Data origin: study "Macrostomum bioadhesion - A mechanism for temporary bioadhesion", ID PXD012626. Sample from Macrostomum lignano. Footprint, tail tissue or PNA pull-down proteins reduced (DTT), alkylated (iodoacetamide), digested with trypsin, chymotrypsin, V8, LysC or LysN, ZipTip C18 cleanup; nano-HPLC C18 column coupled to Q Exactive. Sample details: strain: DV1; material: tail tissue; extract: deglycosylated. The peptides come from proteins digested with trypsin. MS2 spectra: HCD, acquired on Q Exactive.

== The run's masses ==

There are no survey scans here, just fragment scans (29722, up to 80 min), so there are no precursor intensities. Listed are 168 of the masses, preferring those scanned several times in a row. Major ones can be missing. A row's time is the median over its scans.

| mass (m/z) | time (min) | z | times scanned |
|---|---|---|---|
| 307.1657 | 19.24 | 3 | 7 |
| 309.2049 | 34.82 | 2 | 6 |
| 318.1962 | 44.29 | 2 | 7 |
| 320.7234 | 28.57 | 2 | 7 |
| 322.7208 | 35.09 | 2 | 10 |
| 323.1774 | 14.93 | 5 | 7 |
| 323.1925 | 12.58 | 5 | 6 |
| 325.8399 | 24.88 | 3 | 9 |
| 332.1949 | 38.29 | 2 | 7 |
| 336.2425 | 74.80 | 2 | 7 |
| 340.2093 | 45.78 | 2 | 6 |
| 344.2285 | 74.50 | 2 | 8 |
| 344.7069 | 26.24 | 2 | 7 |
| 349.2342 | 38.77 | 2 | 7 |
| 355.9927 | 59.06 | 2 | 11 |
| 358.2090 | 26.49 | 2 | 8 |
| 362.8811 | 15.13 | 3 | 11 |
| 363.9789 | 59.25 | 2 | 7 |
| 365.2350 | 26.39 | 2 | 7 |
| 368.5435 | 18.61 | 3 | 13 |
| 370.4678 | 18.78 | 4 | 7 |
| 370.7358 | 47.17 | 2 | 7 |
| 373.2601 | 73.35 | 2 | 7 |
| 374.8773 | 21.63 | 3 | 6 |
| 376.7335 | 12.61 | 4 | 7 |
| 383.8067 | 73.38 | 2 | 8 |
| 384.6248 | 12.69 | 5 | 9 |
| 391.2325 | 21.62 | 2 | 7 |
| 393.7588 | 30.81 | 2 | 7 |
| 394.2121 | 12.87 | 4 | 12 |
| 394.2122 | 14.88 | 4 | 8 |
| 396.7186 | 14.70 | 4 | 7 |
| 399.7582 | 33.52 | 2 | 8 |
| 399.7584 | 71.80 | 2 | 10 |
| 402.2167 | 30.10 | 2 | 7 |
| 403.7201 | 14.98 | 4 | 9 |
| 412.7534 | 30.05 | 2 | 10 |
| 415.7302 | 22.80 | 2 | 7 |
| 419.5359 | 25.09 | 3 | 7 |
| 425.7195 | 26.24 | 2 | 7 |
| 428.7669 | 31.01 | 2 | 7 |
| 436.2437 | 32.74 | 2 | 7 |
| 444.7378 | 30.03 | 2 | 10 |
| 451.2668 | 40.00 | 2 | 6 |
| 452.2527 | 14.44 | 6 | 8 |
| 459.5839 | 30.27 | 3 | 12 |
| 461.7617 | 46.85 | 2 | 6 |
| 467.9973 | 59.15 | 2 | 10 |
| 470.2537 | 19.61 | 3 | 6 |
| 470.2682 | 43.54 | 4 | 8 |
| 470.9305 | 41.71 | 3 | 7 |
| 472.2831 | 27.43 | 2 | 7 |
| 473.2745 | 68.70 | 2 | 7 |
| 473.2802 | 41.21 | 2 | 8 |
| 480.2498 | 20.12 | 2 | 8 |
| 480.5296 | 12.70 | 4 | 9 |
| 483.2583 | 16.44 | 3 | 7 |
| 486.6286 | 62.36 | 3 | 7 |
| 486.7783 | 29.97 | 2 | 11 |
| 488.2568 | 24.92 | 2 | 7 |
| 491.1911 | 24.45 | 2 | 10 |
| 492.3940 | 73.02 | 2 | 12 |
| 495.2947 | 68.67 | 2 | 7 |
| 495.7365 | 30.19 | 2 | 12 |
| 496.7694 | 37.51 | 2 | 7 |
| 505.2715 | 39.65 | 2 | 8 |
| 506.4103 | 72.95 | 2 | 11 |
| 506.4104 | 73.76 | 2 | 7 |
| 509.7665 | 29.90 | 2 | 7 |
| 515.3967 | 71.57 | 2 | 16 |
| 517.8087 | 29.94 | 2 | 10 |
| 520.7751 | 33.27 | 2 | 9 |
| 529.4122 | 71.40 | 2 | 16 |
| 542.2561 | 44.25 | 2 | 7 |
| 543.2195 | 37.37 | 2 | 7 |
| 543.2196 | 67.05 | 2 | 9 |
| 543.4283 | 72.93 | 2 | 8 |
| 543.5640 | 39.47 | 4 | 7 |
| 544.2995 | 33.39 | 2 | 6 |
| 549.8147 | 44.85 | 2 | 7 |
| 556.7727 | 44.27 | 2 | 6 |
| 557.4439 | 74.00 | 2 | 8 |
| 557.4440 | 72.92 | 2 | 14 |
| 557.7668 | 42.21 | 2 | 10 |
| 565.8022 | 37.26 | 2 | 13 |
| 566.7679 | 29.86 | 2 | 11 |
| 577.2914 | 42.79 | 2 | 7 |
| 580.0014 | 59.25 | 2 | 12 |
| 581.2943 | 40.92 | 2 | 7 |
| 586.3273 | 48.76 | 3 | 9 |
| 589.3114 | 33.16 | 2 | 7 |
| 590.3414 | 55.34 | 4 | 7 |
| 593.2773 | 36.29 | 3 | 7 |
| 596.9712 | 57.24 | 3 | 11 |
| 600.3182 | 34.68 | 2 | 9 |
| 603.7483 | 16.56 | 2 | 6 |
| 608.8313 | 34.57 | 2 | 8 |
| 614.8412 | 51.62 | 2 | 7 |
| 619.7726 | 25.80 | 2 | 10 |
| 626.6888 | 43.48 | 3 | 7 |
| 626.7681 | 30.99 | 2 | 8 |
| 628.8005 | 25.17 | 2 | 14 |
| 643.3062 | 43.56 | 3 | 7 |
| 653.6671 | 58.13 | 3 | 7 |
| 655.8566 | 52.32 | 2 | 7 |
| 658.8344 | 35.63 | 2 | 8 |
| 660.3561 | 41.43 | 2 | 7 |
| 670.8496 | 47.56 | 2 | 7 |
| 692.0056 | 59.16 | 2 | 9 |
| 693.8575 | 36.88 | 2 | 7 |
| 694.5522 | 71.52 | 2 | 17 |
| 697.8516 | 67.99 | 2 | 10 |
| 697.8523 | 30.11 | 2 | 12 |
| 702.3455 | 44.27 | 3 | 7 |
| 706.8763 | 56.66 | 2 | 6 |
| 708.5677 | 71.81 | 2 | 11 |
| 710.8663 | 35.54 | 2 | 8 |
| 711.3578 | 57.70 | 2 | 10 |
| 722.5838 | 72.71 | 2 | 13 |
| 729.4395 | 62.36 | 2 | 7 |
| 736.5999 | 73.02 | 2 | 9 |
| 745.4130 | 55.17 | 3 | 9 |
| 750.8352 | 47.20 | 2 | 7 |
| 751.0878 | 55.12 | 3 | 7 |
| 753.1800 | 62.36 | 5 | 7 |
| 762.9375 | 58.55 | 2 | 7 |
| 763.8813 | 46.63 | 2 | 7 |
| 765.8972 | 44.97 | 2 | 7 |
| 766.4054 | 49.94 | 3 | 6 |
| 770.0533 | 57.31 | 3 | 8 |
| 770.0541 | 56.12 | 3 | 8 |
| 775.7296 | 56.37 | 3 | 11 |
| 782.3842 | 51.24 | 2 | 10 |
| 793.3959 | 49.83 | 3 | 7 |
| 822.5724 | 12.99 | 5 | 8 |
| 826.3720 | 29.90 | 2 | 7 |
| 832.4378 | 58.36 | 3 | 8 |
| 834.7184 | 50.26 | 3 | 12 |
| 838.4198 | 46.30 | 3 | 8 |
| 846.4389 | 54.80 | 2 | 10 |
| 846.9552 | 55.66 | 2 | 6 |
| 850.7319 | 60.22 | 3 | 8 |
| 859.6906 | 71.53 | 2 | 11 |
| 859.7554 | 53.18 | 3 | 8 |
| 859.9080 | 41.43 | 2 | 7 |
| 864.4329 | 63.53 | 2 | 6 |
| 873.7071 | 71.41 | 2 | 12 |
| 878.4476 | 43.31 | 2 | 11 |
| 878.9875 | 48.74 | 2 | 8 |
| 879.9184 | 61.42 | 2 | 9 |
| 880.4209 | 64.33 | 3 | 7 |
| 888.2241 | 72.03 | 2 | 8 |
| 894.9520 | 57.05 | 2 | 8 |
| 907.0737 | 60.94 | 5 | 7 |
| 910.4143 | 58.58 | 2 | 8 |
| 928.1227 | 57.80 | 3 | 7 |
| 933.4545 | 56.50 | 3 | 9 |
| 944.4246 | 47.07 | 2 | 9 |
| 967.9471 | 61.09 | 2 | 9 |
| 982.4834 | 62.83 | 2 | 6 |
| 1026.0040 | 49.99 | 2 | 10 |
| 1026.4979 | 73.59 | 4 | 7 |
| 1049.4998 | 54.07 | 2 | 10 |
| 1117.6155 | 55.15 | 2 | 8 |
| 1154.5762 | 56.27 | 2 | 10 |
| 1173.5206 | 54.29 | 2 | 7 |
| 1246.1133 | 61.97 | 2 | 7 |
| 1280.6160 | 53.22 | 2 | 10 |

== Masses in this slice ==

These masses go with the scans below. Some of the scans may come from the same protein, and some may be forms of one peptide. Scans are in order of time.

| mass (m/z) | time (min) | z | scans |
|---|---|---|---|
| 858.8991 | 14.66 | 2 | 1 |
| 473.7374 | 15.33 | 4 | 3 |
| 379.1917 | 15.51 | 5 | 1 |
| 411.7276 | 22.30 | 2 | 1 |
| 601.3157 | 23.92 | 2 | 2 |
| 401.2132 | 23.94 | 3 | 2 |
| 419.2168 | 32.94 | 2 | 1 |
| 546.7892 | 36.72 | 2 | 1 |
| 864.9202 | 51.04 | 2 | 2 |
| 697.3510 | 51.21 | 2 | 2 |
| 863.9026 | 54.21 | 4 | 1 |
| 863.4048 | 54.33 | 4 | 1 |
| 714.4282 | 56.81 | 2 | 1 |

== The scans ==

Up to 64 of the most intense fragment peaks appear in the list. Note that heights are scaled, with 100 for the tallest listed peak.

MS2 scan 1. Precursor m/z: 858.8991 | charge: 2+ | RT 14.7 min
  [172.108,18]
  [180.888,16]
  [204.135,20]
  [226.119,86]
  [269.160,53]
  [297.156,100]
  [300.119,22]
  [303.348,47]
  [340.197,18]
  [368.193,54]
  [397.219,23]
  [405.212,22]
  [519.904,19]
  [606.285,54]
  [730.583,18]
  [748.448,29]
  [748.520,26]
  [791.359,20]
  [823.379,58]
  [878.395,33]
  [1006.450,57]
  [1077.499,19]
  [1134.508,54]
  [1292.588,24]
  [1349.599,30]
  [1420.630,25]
Annotation: y_2 204.135, b_3 226.119, a_4 269.160, b_4 297.156, a_5 340.197, b_5 368.193, y_5 405.212, y_8 606.285, y_11 791.359, y_23 2+ 823.379, y_12 878.395, y_14 1006.450, y_15 1077.499, y_16 1134.508, y_18 1292.588, y_19 1349.599, y_20 1420.630
Proposed peptides:
1) APGAAGGTGAGASGGAGGSGSGGK, 99%
Protein: Ras-related protein Rab-2A (BOX15_Mlig014937g1, A0A267EYC0)

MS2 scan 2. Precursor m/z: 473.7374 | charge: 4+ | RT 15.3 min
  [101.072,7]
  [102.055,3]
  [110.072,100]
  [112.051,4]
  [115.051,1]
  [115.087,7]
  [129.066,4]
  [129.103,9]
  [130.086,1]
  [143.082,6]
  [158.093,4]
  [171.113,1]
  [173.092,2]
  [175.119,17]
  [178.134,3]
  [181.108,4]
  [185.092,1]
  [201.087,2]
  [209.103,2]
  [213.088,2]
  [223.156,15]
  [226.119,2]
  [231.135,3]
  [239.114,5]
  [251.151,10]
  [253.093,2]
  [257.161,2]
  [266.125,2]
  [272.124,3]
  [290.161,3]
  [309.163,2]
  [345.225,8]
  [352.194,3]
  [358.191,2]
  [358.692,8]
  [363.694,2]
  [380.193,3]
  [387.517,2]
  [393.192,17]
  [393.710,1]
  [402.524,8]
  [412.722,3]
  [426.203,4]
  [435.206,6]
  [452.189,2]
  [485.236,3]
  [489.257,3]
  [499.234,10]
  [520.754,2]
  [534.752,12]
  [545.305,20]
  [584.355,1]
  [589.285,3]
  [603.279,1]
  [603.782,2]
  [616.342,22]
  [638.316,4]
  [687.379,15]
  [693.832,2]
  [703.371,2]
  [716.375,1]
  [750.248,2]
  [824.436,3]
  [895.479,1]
Annotation: immonium Q 101.072, immonium E 102.055, immonium H 110.072, int(AA-CO) 115.087, int(AA) 143.082, y_1-NH3 158.093, int(AV) 171.113, int(AE-CO) 173.092, y_1 175.119, int(AH-CO) 181.108, int(AE) 201.087, int(AH) 209.103, a_2 223.156, int(TH) 239.114, b_2 251.151, int(HD) 253.093, y_2-NH3 257.161, int(HQ) 266.125, int(AAE) 272.124, b_5 2+ 309.163, y_3 345.225, b_3 352.194, y_11 3+ 380.193, b_10 3+ 402.524, y_8 2+ 412.722, b_11 3+ 426.203, b_7 2+ 435.206, int(HDQA) 452.189, b_4 489.257, b_8 2+ 499.234, b_9 2+ 534.752, y_5 545.305, b_10 2+ 603.279, y_6 616.342, y_12 2+ 638.316, y_7 687.379, y_13-NH3 2+ 693.832, y_8 824.436, y_9 895.479
Proposed peptides:
1) HITHQHDQAHAAAEAVR, 99%
Protein: Armadillo repeat-containing protein 8 (A0A1I8GL97)

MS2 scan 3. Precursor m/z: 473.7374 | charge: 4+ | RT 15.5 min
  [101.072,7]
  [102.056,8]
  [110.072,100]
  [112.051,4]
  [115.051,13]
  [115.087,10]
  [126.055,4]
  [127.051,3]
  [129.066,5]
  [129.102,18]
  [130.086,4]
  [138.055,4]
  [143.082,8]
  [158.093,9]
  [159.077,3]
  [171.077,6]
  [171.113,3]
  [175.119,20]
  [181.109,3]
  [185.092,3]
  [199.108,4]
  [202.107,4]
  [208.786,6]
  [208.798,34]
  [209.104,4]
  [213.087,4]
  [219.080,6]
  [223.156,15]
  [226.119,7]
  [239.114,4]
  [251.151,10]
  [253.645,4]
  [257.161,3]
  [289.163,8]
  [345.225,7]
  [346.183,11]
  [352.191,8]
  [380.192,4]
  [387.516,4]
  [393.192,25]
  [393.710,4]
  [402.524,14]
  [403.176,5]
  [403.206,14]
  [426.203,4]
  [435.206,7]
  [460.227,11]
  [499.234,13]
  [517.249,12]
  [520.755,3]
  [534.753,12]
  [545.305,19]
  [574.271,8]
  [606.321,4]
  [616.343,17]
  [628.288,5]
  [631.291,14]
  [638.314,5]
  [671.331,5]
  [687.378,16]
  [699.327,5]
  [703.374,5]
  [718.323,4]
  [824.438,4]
Same precursor as scan 2 and at about the same time. Shared peaks include scan 2's y_1, y_3, y_5, y_6, y_7, y_8, y_11 3+ and y_12 2+.
Annotation: immonium Q 101.072, immonium E 102.056, immonium H 110.072, int(AA-CO) 115.087, int(AA) 143.082, y_1-NH3 158.093, int(AV) 171.113, y_1 175.119, int(AH-CO) 181.109, int(AH) 209.104, a_2 223.156, int(TH) 239.114, b_2 251.151, y_2-NH3 257.161, y_3 345.225, y_11 3+ 380.192, b_10 3+ 402.524, b_11 3+ 426.203, b_7 2+ 435.206, b_8 2+ 499.234, b_9 2+ 534.753, y_5 545.305, y_6 616.343, y_12 2+ 638.314, y_7 687.378, y_8 824.438
Proposed peptides:
1) HITHQHDQAHAAAEAVR, 99%
Protein: Armadillo repeat-containing protein 8 (A0A1I8GL97)

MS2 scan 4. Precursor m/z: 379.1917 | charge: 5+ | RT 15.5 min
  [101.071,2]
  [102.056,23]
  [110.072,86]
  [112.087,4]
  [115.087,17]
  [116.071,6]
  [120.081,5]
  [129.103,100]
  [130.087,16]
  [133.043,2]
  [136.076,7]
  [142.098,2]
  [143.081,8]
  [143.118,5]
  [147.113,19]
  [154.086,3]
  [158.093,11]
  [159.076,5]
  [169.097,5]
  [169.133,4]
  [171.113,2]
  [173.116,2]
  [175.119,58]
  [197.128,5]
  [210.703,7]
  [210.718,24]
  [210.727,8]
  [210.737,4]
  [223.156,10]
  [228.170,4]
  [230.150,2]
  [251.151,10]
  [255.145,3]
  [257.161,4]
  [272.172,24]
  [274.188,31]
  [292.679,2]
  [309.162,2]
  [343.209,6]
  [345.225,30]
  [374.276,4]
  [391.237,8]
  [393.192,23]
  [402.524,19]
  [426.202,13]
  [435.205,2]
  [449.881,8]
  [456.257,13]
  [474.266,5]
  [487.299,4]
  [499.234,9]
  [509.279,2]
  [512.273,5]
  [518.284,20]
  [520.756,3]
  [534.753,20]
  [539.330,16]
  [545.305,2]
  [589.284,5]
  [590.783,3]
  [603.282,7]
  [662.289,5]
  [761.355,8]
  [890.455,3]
The same neutral mass as scan 2, at another charge and at about the same time. The peaks in common include scan 2's b_8 2+, b_9 2+, b_10 2+, b_10 3+, b_11 3+, y_1, y_3 and y_5.
Annotation: immonium Q 101.071, immonium E 102.056, immonium H 110.072, immonium R-NH3 112.087, int(AA-CO) 115.087, int(AA) 143.081, int(AV-CO) 143.118, y_1-NH3 158.093, int(AV) 171.113, y_3 2+ 173.116, y_1 175.119, a_2 223.156, b_2 251.151, y_2-NH3 257.161, y_2 274.188, b_5 2+ 309.162, y_3 345.225, b_10 3+ 402.524, b_11 3+ 426.202, b_7 2+ 435.205, b_12 3+ 449.881, y_4-H2O 456.257, y_4 474.266, b_8 2+ 499.234, y_10 2+ 512.273, b_9 2+ 534.753, y_5 545.305, b_10 2+ 603.282
Proposed peptides:
1) HITHQHDQAHAAAEAVR, 99%
Protein: Armadillo repeat-containing protein 8 (A0A1I8GL97)

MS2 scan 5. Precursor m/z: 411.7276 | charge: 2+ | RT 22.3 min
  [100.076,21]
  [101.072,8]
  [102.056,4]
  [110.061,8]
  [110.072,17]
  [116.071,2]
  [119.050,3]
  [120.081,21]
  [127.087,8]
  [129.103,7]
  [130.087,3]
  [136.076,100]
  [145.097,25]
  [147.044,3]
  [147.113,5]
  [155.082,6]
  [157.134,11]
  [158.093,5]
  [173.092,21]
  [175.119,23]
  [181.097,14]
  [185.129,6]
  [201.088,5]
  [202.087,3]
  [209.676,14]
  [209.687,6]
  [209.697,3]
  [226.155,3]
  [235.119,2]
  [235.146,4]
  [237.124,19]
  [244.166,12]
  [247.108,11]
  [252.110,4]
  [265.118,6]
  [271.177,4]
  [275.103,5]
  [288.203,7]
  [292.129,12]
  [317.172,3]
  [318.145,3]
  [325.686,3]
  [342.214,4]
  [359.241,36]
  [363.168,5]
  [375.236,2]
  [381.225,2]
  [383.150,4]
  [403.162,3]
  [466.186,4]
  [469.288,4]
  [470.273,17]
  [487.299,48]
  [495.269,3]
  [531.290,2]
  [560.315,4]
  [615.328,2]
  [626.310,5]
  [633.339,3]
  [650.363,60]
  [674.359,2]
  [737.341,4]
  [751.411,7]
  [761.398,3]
Annotation: immonium Q 101.072, immonium Y 136.076, a_2 145.097, b_2-H2O 155.082, int(AI-CO) 157.134, y_1-NH3 158.093, b_2 173.092, y_1 175.119, int(AI) 185.129, int(TY-CO) 237.124, int(TY-H2O) 247.108, int(TY) 265.118, y_2-NH3 271.177, y_2 288.203, int(YQ) 292.129, y_5-NH3 2+ 317.172, b_3-H2O 318.145, y_5 2+ 325.686, y_3-NH3 342.214, y_3 359.241, int(YQA) 363.168, y_4-H2O 469.288, y_4-NH3 470.273, y_4 487.299, y_5-NH3 633.339, y_5 650.363, y_6 751.411
Proposed peptides:
1) ATYQAIR, 99%
Protein: Small ribosomal subunit protein uS5 (A0A1I8HXS2)

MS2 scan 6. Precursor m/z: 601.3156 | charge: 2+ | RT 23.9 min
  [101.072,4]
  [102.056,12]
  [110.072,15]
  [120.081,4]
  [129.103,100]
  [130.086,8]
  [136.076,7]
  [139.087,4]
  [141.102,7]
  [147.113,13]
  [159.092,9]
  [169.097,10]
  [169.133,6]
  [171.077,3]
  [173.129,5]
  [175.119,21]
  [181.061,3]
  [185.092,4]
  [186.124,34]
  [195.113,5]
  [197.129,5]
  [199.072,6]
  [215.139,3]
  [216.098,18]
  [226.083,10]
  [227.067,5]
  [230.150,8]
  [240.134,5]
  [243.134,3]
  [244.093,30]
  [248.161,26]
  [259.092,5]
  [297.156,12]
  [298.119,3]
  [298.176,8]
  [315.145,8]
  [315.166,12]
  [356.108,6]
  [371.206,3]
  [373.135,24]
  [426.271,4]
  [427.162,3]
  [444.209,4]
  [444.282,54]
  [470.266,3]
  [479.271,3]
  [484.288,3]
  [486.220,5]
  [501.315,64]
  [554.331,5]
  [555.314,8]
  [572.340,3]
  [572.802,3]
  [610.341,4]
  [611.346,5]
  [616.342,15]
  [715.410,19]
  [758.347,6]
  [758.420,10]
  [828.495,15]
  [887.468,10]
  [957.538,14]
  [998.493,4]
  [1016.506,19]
Annotation: immonium Q 101.072, immonium E 102.056, y_1-H2O 129.103, y_1-NH3 130.086, y_1 147.113, immonium W 159.092, b_2-NH3 169.097, b_2 186.124, y_2-H2O 230.150, y_2 248.161, b_3-H2O 297.156, int(PVT) 298.176, b_3 315.166, y_4-H2O 426.271, b_4 444.209, y_4 444.282, y_5-H2O 554.331, y_5-NH3 555.314, y_5 572.340, y_9 2+ 572.802, b_6 758.347, y_6 758.420, y_7 887.468, y_8-H2O 998.493, y_8 1016.506
Proposed peptides:
1) GKEEWQPVTK, 99%
Protein: Small ribosomal subunit protein uS5 (A0A1I8HXS2)

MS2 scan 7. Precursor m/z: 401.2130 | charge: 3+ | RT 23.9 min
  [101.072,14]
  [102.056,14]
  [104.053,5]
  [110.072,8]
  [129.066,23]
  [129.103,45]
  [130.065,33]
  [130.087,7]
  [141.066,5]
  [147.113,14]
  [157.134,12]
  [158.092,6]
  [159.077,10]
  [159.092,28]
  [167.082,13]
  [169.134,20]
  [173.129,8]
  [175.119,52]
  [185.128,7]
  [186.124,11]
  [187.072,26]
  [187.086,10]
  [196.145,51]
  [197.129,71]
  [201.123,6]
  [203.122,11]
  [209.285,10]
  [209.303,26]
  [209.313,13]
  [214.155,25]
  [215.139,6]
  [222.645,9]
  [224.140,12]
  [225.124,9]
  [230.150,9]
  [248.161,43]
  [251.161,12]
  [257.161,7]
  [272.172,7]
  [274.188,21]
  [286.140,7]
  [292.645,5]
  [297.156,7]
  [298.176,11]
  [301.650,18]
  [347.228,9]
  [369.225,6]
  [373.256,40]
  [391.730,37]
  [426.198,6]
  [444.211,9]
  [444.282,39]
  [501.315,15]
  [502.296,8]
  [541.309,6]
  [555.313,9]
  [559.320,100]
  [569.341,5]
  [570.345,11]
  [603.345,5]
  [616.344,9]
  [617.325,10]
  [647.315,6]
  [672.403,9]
The same neutral mass as scan 6, in a different charge state and at about the same time. Shared peaks include scan 6's b_2, b_4, y_1, y_2 and y_4.
Annotation: immonium Q 101.072, immonium E 102.056, y_1-H2O 129.103, y_1-NH3 130.087, y_1 147.113, immonium W 159.092, b_2 186.124, y_4 2+ 222.645, y_2-H2O 230.150, y_2 248.161, b_3-H2O 297.156, y_3 347.228, b_4-H2O 426.198, b_4 444.211, y_4 444.282, y_5-NH3 555.313
Proposed peptides:
1) GKEEWQPVTK, 99%
Protein: Small ribosomal subunit protein uS5 (A0A1I8HXS2)

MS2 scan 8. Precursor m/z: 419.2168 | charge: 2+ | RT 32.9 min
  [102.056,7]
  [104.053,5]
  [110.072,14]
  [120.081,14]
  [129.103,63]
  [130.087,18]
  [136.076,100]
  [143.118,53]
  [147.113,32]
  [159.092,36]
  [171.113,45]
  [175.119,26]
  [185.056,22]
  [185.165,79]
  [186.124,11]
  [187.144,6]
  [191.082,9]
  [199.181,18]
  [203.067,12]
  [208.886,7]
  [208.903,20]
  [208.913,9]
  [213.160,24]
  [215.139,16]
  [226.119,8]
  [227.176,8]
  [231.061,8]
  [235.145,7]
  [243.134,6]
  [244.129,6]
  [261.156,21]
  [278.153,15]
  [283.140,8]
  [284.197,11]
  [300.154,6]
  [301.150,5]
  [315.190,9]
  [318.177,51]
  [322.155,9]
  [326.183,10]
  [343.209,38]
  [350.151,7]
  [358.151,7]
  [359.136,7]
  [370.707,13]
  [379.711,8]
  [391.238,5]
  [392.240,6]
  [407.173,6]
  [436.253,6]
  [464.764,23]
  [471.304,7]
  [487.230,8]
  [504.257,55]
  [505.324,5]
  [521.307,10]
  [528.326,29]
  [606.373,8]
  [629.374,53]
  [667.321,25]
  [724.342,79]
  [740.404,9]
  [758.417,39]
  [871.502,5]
Annotation: y_1-H2O 129.103, y_1-NH3 130.087, immonium Y 136.076, a_2 143.118, y_1 147.113, immonium W 159.092, b_2 171.113, y_2-NH3 244.129, y_2 261.156, y_3-NH3 301.150, y_3 318.177, int(YW-CO) 322.155, int(YW) 350.151, int(WGN) 358.151, int(GYW) 407.173, y_4-NH3 487.230, y_4 504.257, y_5 667.321, y_6 724.342
Proposed peptides:
1) LGYWGNK, 99%
Protein: Small ribosomal subunit protein uS5 (A0A1I8HXS2)

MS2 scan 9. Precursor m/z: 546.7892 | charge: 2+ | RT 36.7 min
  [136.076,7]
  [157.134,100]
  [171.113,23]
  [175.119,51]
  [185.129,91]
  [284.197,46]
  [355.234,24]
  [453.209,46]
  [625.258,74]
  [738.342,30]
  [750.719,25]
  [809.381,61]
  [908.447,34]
Annotation: immonium Y 136.076, a_2 157.134, int(VA) 171.113, y_1 175.119, b_2 185.129, b_3 284.197, b_4 355.234, y_3 453.209, y_5 625.258, y_6 738.342, y_7 809.381, y_8 908.447
Proposed peptides:
1) AIVAIGDYDR, 99%
Protein: Small ribosomal subunit protein uS5 (A0A1I8HXS2)

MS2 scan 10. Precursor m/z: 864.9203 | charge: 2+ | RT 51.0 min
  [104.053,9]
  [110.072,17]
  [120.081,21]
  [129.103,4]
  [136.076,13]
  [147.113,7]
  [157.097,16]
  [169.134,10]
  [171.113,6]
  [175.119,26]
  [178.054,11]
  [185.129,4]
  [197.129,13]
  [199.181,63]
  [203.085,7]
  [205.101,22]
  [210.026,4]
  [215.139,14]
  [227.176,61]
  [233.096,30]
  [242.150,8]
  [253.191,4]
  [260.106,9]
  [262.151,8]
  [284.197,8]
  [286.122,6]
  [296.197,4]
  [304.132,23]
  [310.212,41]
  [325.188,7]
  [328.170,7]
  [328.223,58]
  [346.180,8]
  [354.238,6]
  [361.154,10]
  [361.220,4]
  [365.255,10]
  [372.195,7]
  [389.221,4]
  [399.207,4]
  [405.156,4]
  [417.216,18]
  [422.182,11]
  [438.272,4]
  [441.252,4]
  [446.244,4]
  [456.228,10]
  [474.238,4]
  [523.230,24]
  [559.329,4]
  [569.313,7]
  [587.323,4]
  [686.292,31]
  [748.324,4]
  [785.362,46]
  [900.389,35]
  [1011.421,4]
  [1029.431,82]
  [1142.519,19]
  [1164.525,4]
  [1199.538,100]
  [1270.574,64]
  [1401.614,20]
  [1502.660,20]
Annotation: immonium M 104.053, immonium Y 136.076, int(GI) 171.113, y_1 175.119, int(LT-H2O) 197.129, a_2 199.181, int(MA) 203.085, int(TM-CO) 205.101, int(LT) 215.139, b_2 227.176, int(TM) 233.096, int(AGI) 242.150, int(MAG) 260.106, y_2 262.151, int(TMA-H2O) 286.122, int(TMA) 304.132, b_3-H2O 310.212, int(LTM-H2O) 328.170, b_3 328.223, int(LTM) 346.180, int(TMAG) 361.154, y_3-NH3 405.156, int(LTMA) 417.216, y_3 422.182, b_4-H2O 441.252, y_4 523.230, a_6 559.329, b_6-H2O 569.313, b_6 587.323, y_5 686.292, y_6 785.362, y_7 900.389, y_8-H2O 1011.421, y_8 1029.431, y_9 1142.519, y_10 1199.538, y_11 1270.574, y_12 1401.614, y_13 1502.660
Proposed peptides:
1) LLTMAGIEDVYTC(cam)SR, 99%
Protein: Small ribosomal subunit protein uS5 (A0A1I8HXS2)

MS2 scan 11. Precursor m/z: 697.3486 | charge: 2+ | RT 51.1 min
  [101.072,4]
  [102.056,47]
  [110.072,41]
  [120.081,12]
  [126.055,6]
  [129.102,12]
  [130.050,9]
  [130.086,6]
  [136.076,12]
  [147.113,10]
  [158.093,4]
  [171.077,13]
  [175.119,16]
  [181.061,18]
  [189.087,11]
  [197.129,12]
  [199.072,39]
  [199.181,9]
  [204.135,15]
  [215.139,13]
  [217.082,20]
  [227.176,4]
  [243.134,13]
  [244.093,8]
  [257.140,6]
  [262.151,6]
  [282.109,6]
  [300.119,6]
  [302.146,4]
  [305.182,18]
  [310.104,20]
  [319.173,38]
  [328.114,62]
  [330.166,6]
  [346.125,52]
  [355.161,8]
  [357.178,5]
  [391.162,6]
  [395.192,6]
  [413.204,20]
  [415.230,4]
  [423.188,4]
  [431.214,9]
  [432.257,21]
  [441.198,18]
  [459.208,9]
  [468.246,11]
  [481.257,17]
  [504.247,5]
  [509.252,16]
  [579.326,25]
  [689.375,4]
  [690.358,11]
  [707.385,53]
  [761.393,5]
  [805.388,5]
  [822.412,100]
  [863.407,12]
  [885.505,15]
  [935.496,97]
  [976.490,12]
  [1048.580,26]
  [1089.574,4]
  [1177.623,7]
Annotation: immonium Q 101.072, a_1 102.056, immonium F 120.081, y_1-NH3 158.093, y_1 175.119, a_2 189.087, b_2-H2O 199.072, int(II-CO) 199.181, int(EI-CO) 215.139, b_2 217.082, int(II) 227.176, int(EI) 243.134, int(DQ) 244.093, y_2 262.151, y_3-NH3 302.146, y_3 319.173, b_3-H2O 328.114, int(SEI) 330.166, b_3 346.125, int(IDQ) 357.178, int(DQF) 391.162, y_4-NH3 415.230, a_4 431.214, y_4 432.257, b_4-H2O 441.198, b_4 459.208, int(IDQF) 504.247, y_5 579.326, y_6-H2O 689.375, y_6-NH3 690.358, y_6 707.385, y_7-NH3 805.388, y_7 822.412, y_8 935.496, y_9 1048.580, y_10 1177.623
Proposed peptides:
1) ESEIIDQFLGSR, 90%
Protein: Small ribosomal subunit protein uS5 (A0A1I8HXS2)

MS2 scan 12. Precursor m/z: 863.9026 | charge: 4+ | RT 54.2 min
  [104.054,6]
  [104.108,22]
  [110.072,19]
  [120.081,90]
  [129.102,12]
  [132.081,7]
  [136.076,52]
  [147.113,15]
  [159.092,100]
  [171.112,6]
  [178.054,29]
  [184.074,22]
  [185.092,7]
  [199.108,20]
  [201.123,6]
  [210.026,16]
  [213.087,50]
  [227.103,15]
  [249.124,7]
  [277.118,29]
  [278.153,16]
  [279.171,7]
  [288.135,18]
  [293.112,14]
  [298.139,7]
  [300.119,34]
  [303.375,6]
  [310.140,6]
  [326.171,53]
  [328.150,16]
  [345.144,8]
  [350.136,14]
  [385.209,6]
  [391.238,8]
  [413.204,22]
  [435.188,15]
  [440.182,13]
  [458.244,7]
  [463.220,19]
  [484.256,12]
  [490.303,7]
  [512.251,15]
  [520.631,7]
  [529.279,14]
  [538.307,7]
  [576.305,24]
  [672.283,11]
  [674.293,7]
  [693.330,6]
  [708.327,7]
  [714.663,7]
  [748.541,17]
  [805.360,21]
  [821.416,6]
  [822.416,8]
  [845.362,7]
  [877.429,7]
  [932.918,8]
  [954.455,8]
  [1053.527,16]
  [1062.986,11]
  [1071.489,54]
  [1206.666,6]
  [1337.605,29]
Annotation: immonium M 104.054, immonium H 110.072, immonium F 120.081, y_1-H2O 129.102, immonium Y 136.076, y_1 147.113, immonium W 159.092, int(SP) 185.092, int(PE-CO) 199.108, int(LS) 201.123, int(PD) 213.087, int(PE) 227.103, int(TF) 249.124, int(FE) 277.118, y_2 278.153, b_3-H2O 288.135, int(EY) 293.112, int(PEA) 298.139, int(SPD) 300.119, int(PDL) 326.171, int(SDF) 350.136, y_3 391.238, int(LSPD) 413.204, b_4 435.188, int(FEY) 440.182, int(SDFL) 463.220, int(PDLW) 512.251, y_4 538.307, b_6-H2O 693.330, y_19 3+ 714.663, y_7 877.429, y_19-NH3 2+ 1062.986, y_19 2+ 1071.489
Proposed peptides:
1) GTFEYLSPDLWPEANAANHPYAEHSDFLMK picked at isotope +2, 90%
Protein: Small ribosomal subunit protein uS5 (A0A1I8HXS2)

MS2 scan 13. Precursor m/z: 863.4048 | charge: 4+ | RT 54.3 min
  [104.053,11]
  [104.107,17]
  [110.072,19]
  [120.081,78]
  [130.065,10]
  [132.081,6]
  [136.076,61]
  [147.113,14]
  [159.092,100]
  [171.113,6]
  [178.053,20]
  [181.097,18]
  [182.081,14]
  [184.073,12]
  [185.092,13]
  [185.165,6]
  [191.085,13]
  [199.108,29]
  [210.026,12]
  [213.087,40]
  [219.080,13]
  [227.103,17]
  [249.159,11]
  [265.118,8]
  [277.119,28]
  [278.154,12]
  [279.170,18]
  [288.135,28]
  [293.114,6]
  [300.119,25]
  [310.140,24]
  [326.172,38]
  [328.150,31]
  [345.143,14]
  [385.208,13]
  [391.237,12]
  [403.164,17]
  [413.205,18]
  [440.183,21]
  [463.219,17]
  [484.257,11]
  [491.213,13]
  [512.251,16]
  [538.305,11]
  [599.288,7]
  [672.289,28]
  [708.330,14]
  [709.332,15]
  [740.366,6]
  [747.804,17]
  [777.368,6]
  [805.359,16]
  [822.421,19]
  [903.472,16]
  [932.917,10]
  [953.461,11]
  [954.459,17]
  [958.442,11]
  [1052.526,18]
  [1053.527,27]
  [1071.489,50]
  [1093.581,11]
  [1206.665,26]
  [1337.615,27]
Annotation: immonium M 104.053, immonium H 110.072, immonium F 120.081, immonium Y 136.076, y_1 147.113, immonium W 159.092, y_2 278.154, b_3-H2O 288.135, int(SPD) 300.119, int(PDL) 326.172, y_3 391.237, int(LSPD) 413.205, int(FEY) 440.183, int(SDFL) 463.219, int(PDLW) 512.251, y_4 538.305, y_6 740.366, y_17 2+ 958.442, y_19 2+ 1071.489, y_11 1337.615
Proposed peptides:
1) GTFEYLSPDLWPEANAANHPYAEHSDFLMK, 90%
Protein: Small ribosomal subunit protein uS5 (A0A1I8HXS2)

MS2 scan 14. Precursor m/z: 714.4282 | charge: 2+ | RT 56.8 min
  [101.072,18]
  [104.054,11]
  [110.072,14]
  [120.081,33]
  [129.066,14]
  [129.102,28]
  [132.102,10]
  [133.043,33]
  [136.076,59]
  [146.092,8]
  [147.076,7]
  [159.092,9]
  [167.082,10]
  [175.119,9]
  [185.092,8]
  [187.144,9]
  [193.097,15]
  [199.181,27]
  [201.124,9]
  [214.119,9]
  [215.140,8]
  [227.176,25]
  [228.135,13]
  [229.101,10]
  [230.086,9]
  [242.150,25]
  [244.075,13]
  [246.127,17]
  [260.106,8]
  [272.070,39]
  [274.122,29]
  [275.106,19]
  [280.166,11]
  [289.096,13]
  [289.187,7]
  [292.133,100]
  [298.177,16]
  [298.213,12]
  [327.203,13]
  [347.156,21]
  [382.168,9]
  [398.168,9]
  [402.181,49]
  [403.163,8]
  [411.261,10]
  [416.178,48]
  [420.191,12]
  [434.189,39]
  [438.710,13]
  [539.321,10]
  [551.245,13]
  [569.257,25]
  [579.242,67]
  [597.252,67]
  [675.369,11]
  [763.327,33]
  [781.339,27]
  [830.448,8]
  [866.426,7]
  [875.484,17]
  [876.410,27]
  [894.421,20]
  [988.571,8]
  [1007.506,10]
Annotation: y_1-H2O 129.102, a_2 199.181, y_2-NH3 201.124, b_2 227.176, y_3 289.187, b_3 298.213, y_7 675.369, y_9 875.484, y_10 988.571
Proposed peptides:
1) LLAAALSLASDIAAK, 90%
Protein: Delta(3,5)-Delta(2,4)-dienoyl-CoA isomerase, mitochondrial (A0A1I8FP37)

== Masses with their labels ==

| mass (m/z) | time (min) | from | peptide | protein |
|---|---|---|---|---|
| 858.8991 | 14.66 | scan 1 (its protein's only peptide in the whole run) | APGAAGGTGAGASGGAGGSGSGGK | Ras-related protein Rab-2A (A0A267EYC0) (rests on one peptide) |
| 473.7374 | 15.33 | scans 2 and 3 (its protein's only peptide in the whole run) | HITHQHDQAHAAAEAVR | Armadillo repeat-containing protein 8 (A0A1I8GL97) (rests on one peptide) |
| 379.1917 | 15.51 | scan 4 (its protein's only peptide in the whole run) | HITHQHDQAHAAAEAVR | Armadillo repeat-containing protein 8 (A0A1I8GL97) (rests on one peptide) |
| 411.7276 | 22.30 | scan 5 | ATYQAIR | Small ribosomal subunit protein uS5 (A0A1I8HXS2) |
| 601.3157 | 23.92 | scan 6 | GKEEWQPVTK | Small ribosomal subunit protein uS5 (A0A1I8HXS2) |
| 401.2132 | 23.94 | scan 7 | GKEEWQPVTK | Small ribosomal subunit protein uS5 (A0A1I8HXS2) |
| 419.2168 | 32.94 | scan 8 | LGYWGNK | Small ribosomal subunit protein uS5 (A0A1I8HXS2) |
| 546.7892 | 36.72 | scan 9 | AIVAIGDYDR | Small ribosomal subunit protein uS5 (A0A1I8HXS2) |
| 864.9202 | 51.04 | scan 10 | LLTMAGIEDVYTC(cam)SR | Small ribosomal subunit protein uS5 (A0A1I8HXS2) |
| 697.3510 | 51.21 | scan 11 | ESEIIDQFLGSR | Small ribosomal subunit protein uS5 (A0A1I8HXS2) |
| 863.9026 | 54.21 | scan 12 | GTFEYLSPDLWPEANAANHPYAEHSDFLMK picked at isotope +2 | Small ribosomal subunit protein uS5 (A0A1I8HXS2) |
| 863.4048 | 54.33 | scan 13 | GTFEYLSPDLWPEANAANHPYAEHSDFLMK | Small ribosomal subunit protein uS5 (A0A1I8HXS2) |
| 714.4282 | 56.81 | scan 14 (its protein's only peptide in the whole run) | LLAAALSLASDIAAK | Delta(3,5)-Delta(2,4)-dienoyl-CoA isomerase, mitochondrial (A0A1I8FP37) (rests on one peptide) |

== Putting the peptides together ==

- Scans 5, 6, 7, 8, 9, 10, 11, 12 and 13: 7 peptides of Small ribosomal subunit protein uS5 (A0A1I8HXS2). These scans cover residues 52-61, 86-97, 122-131, 163-169, 209-223 and 235-271 of its 810 residues.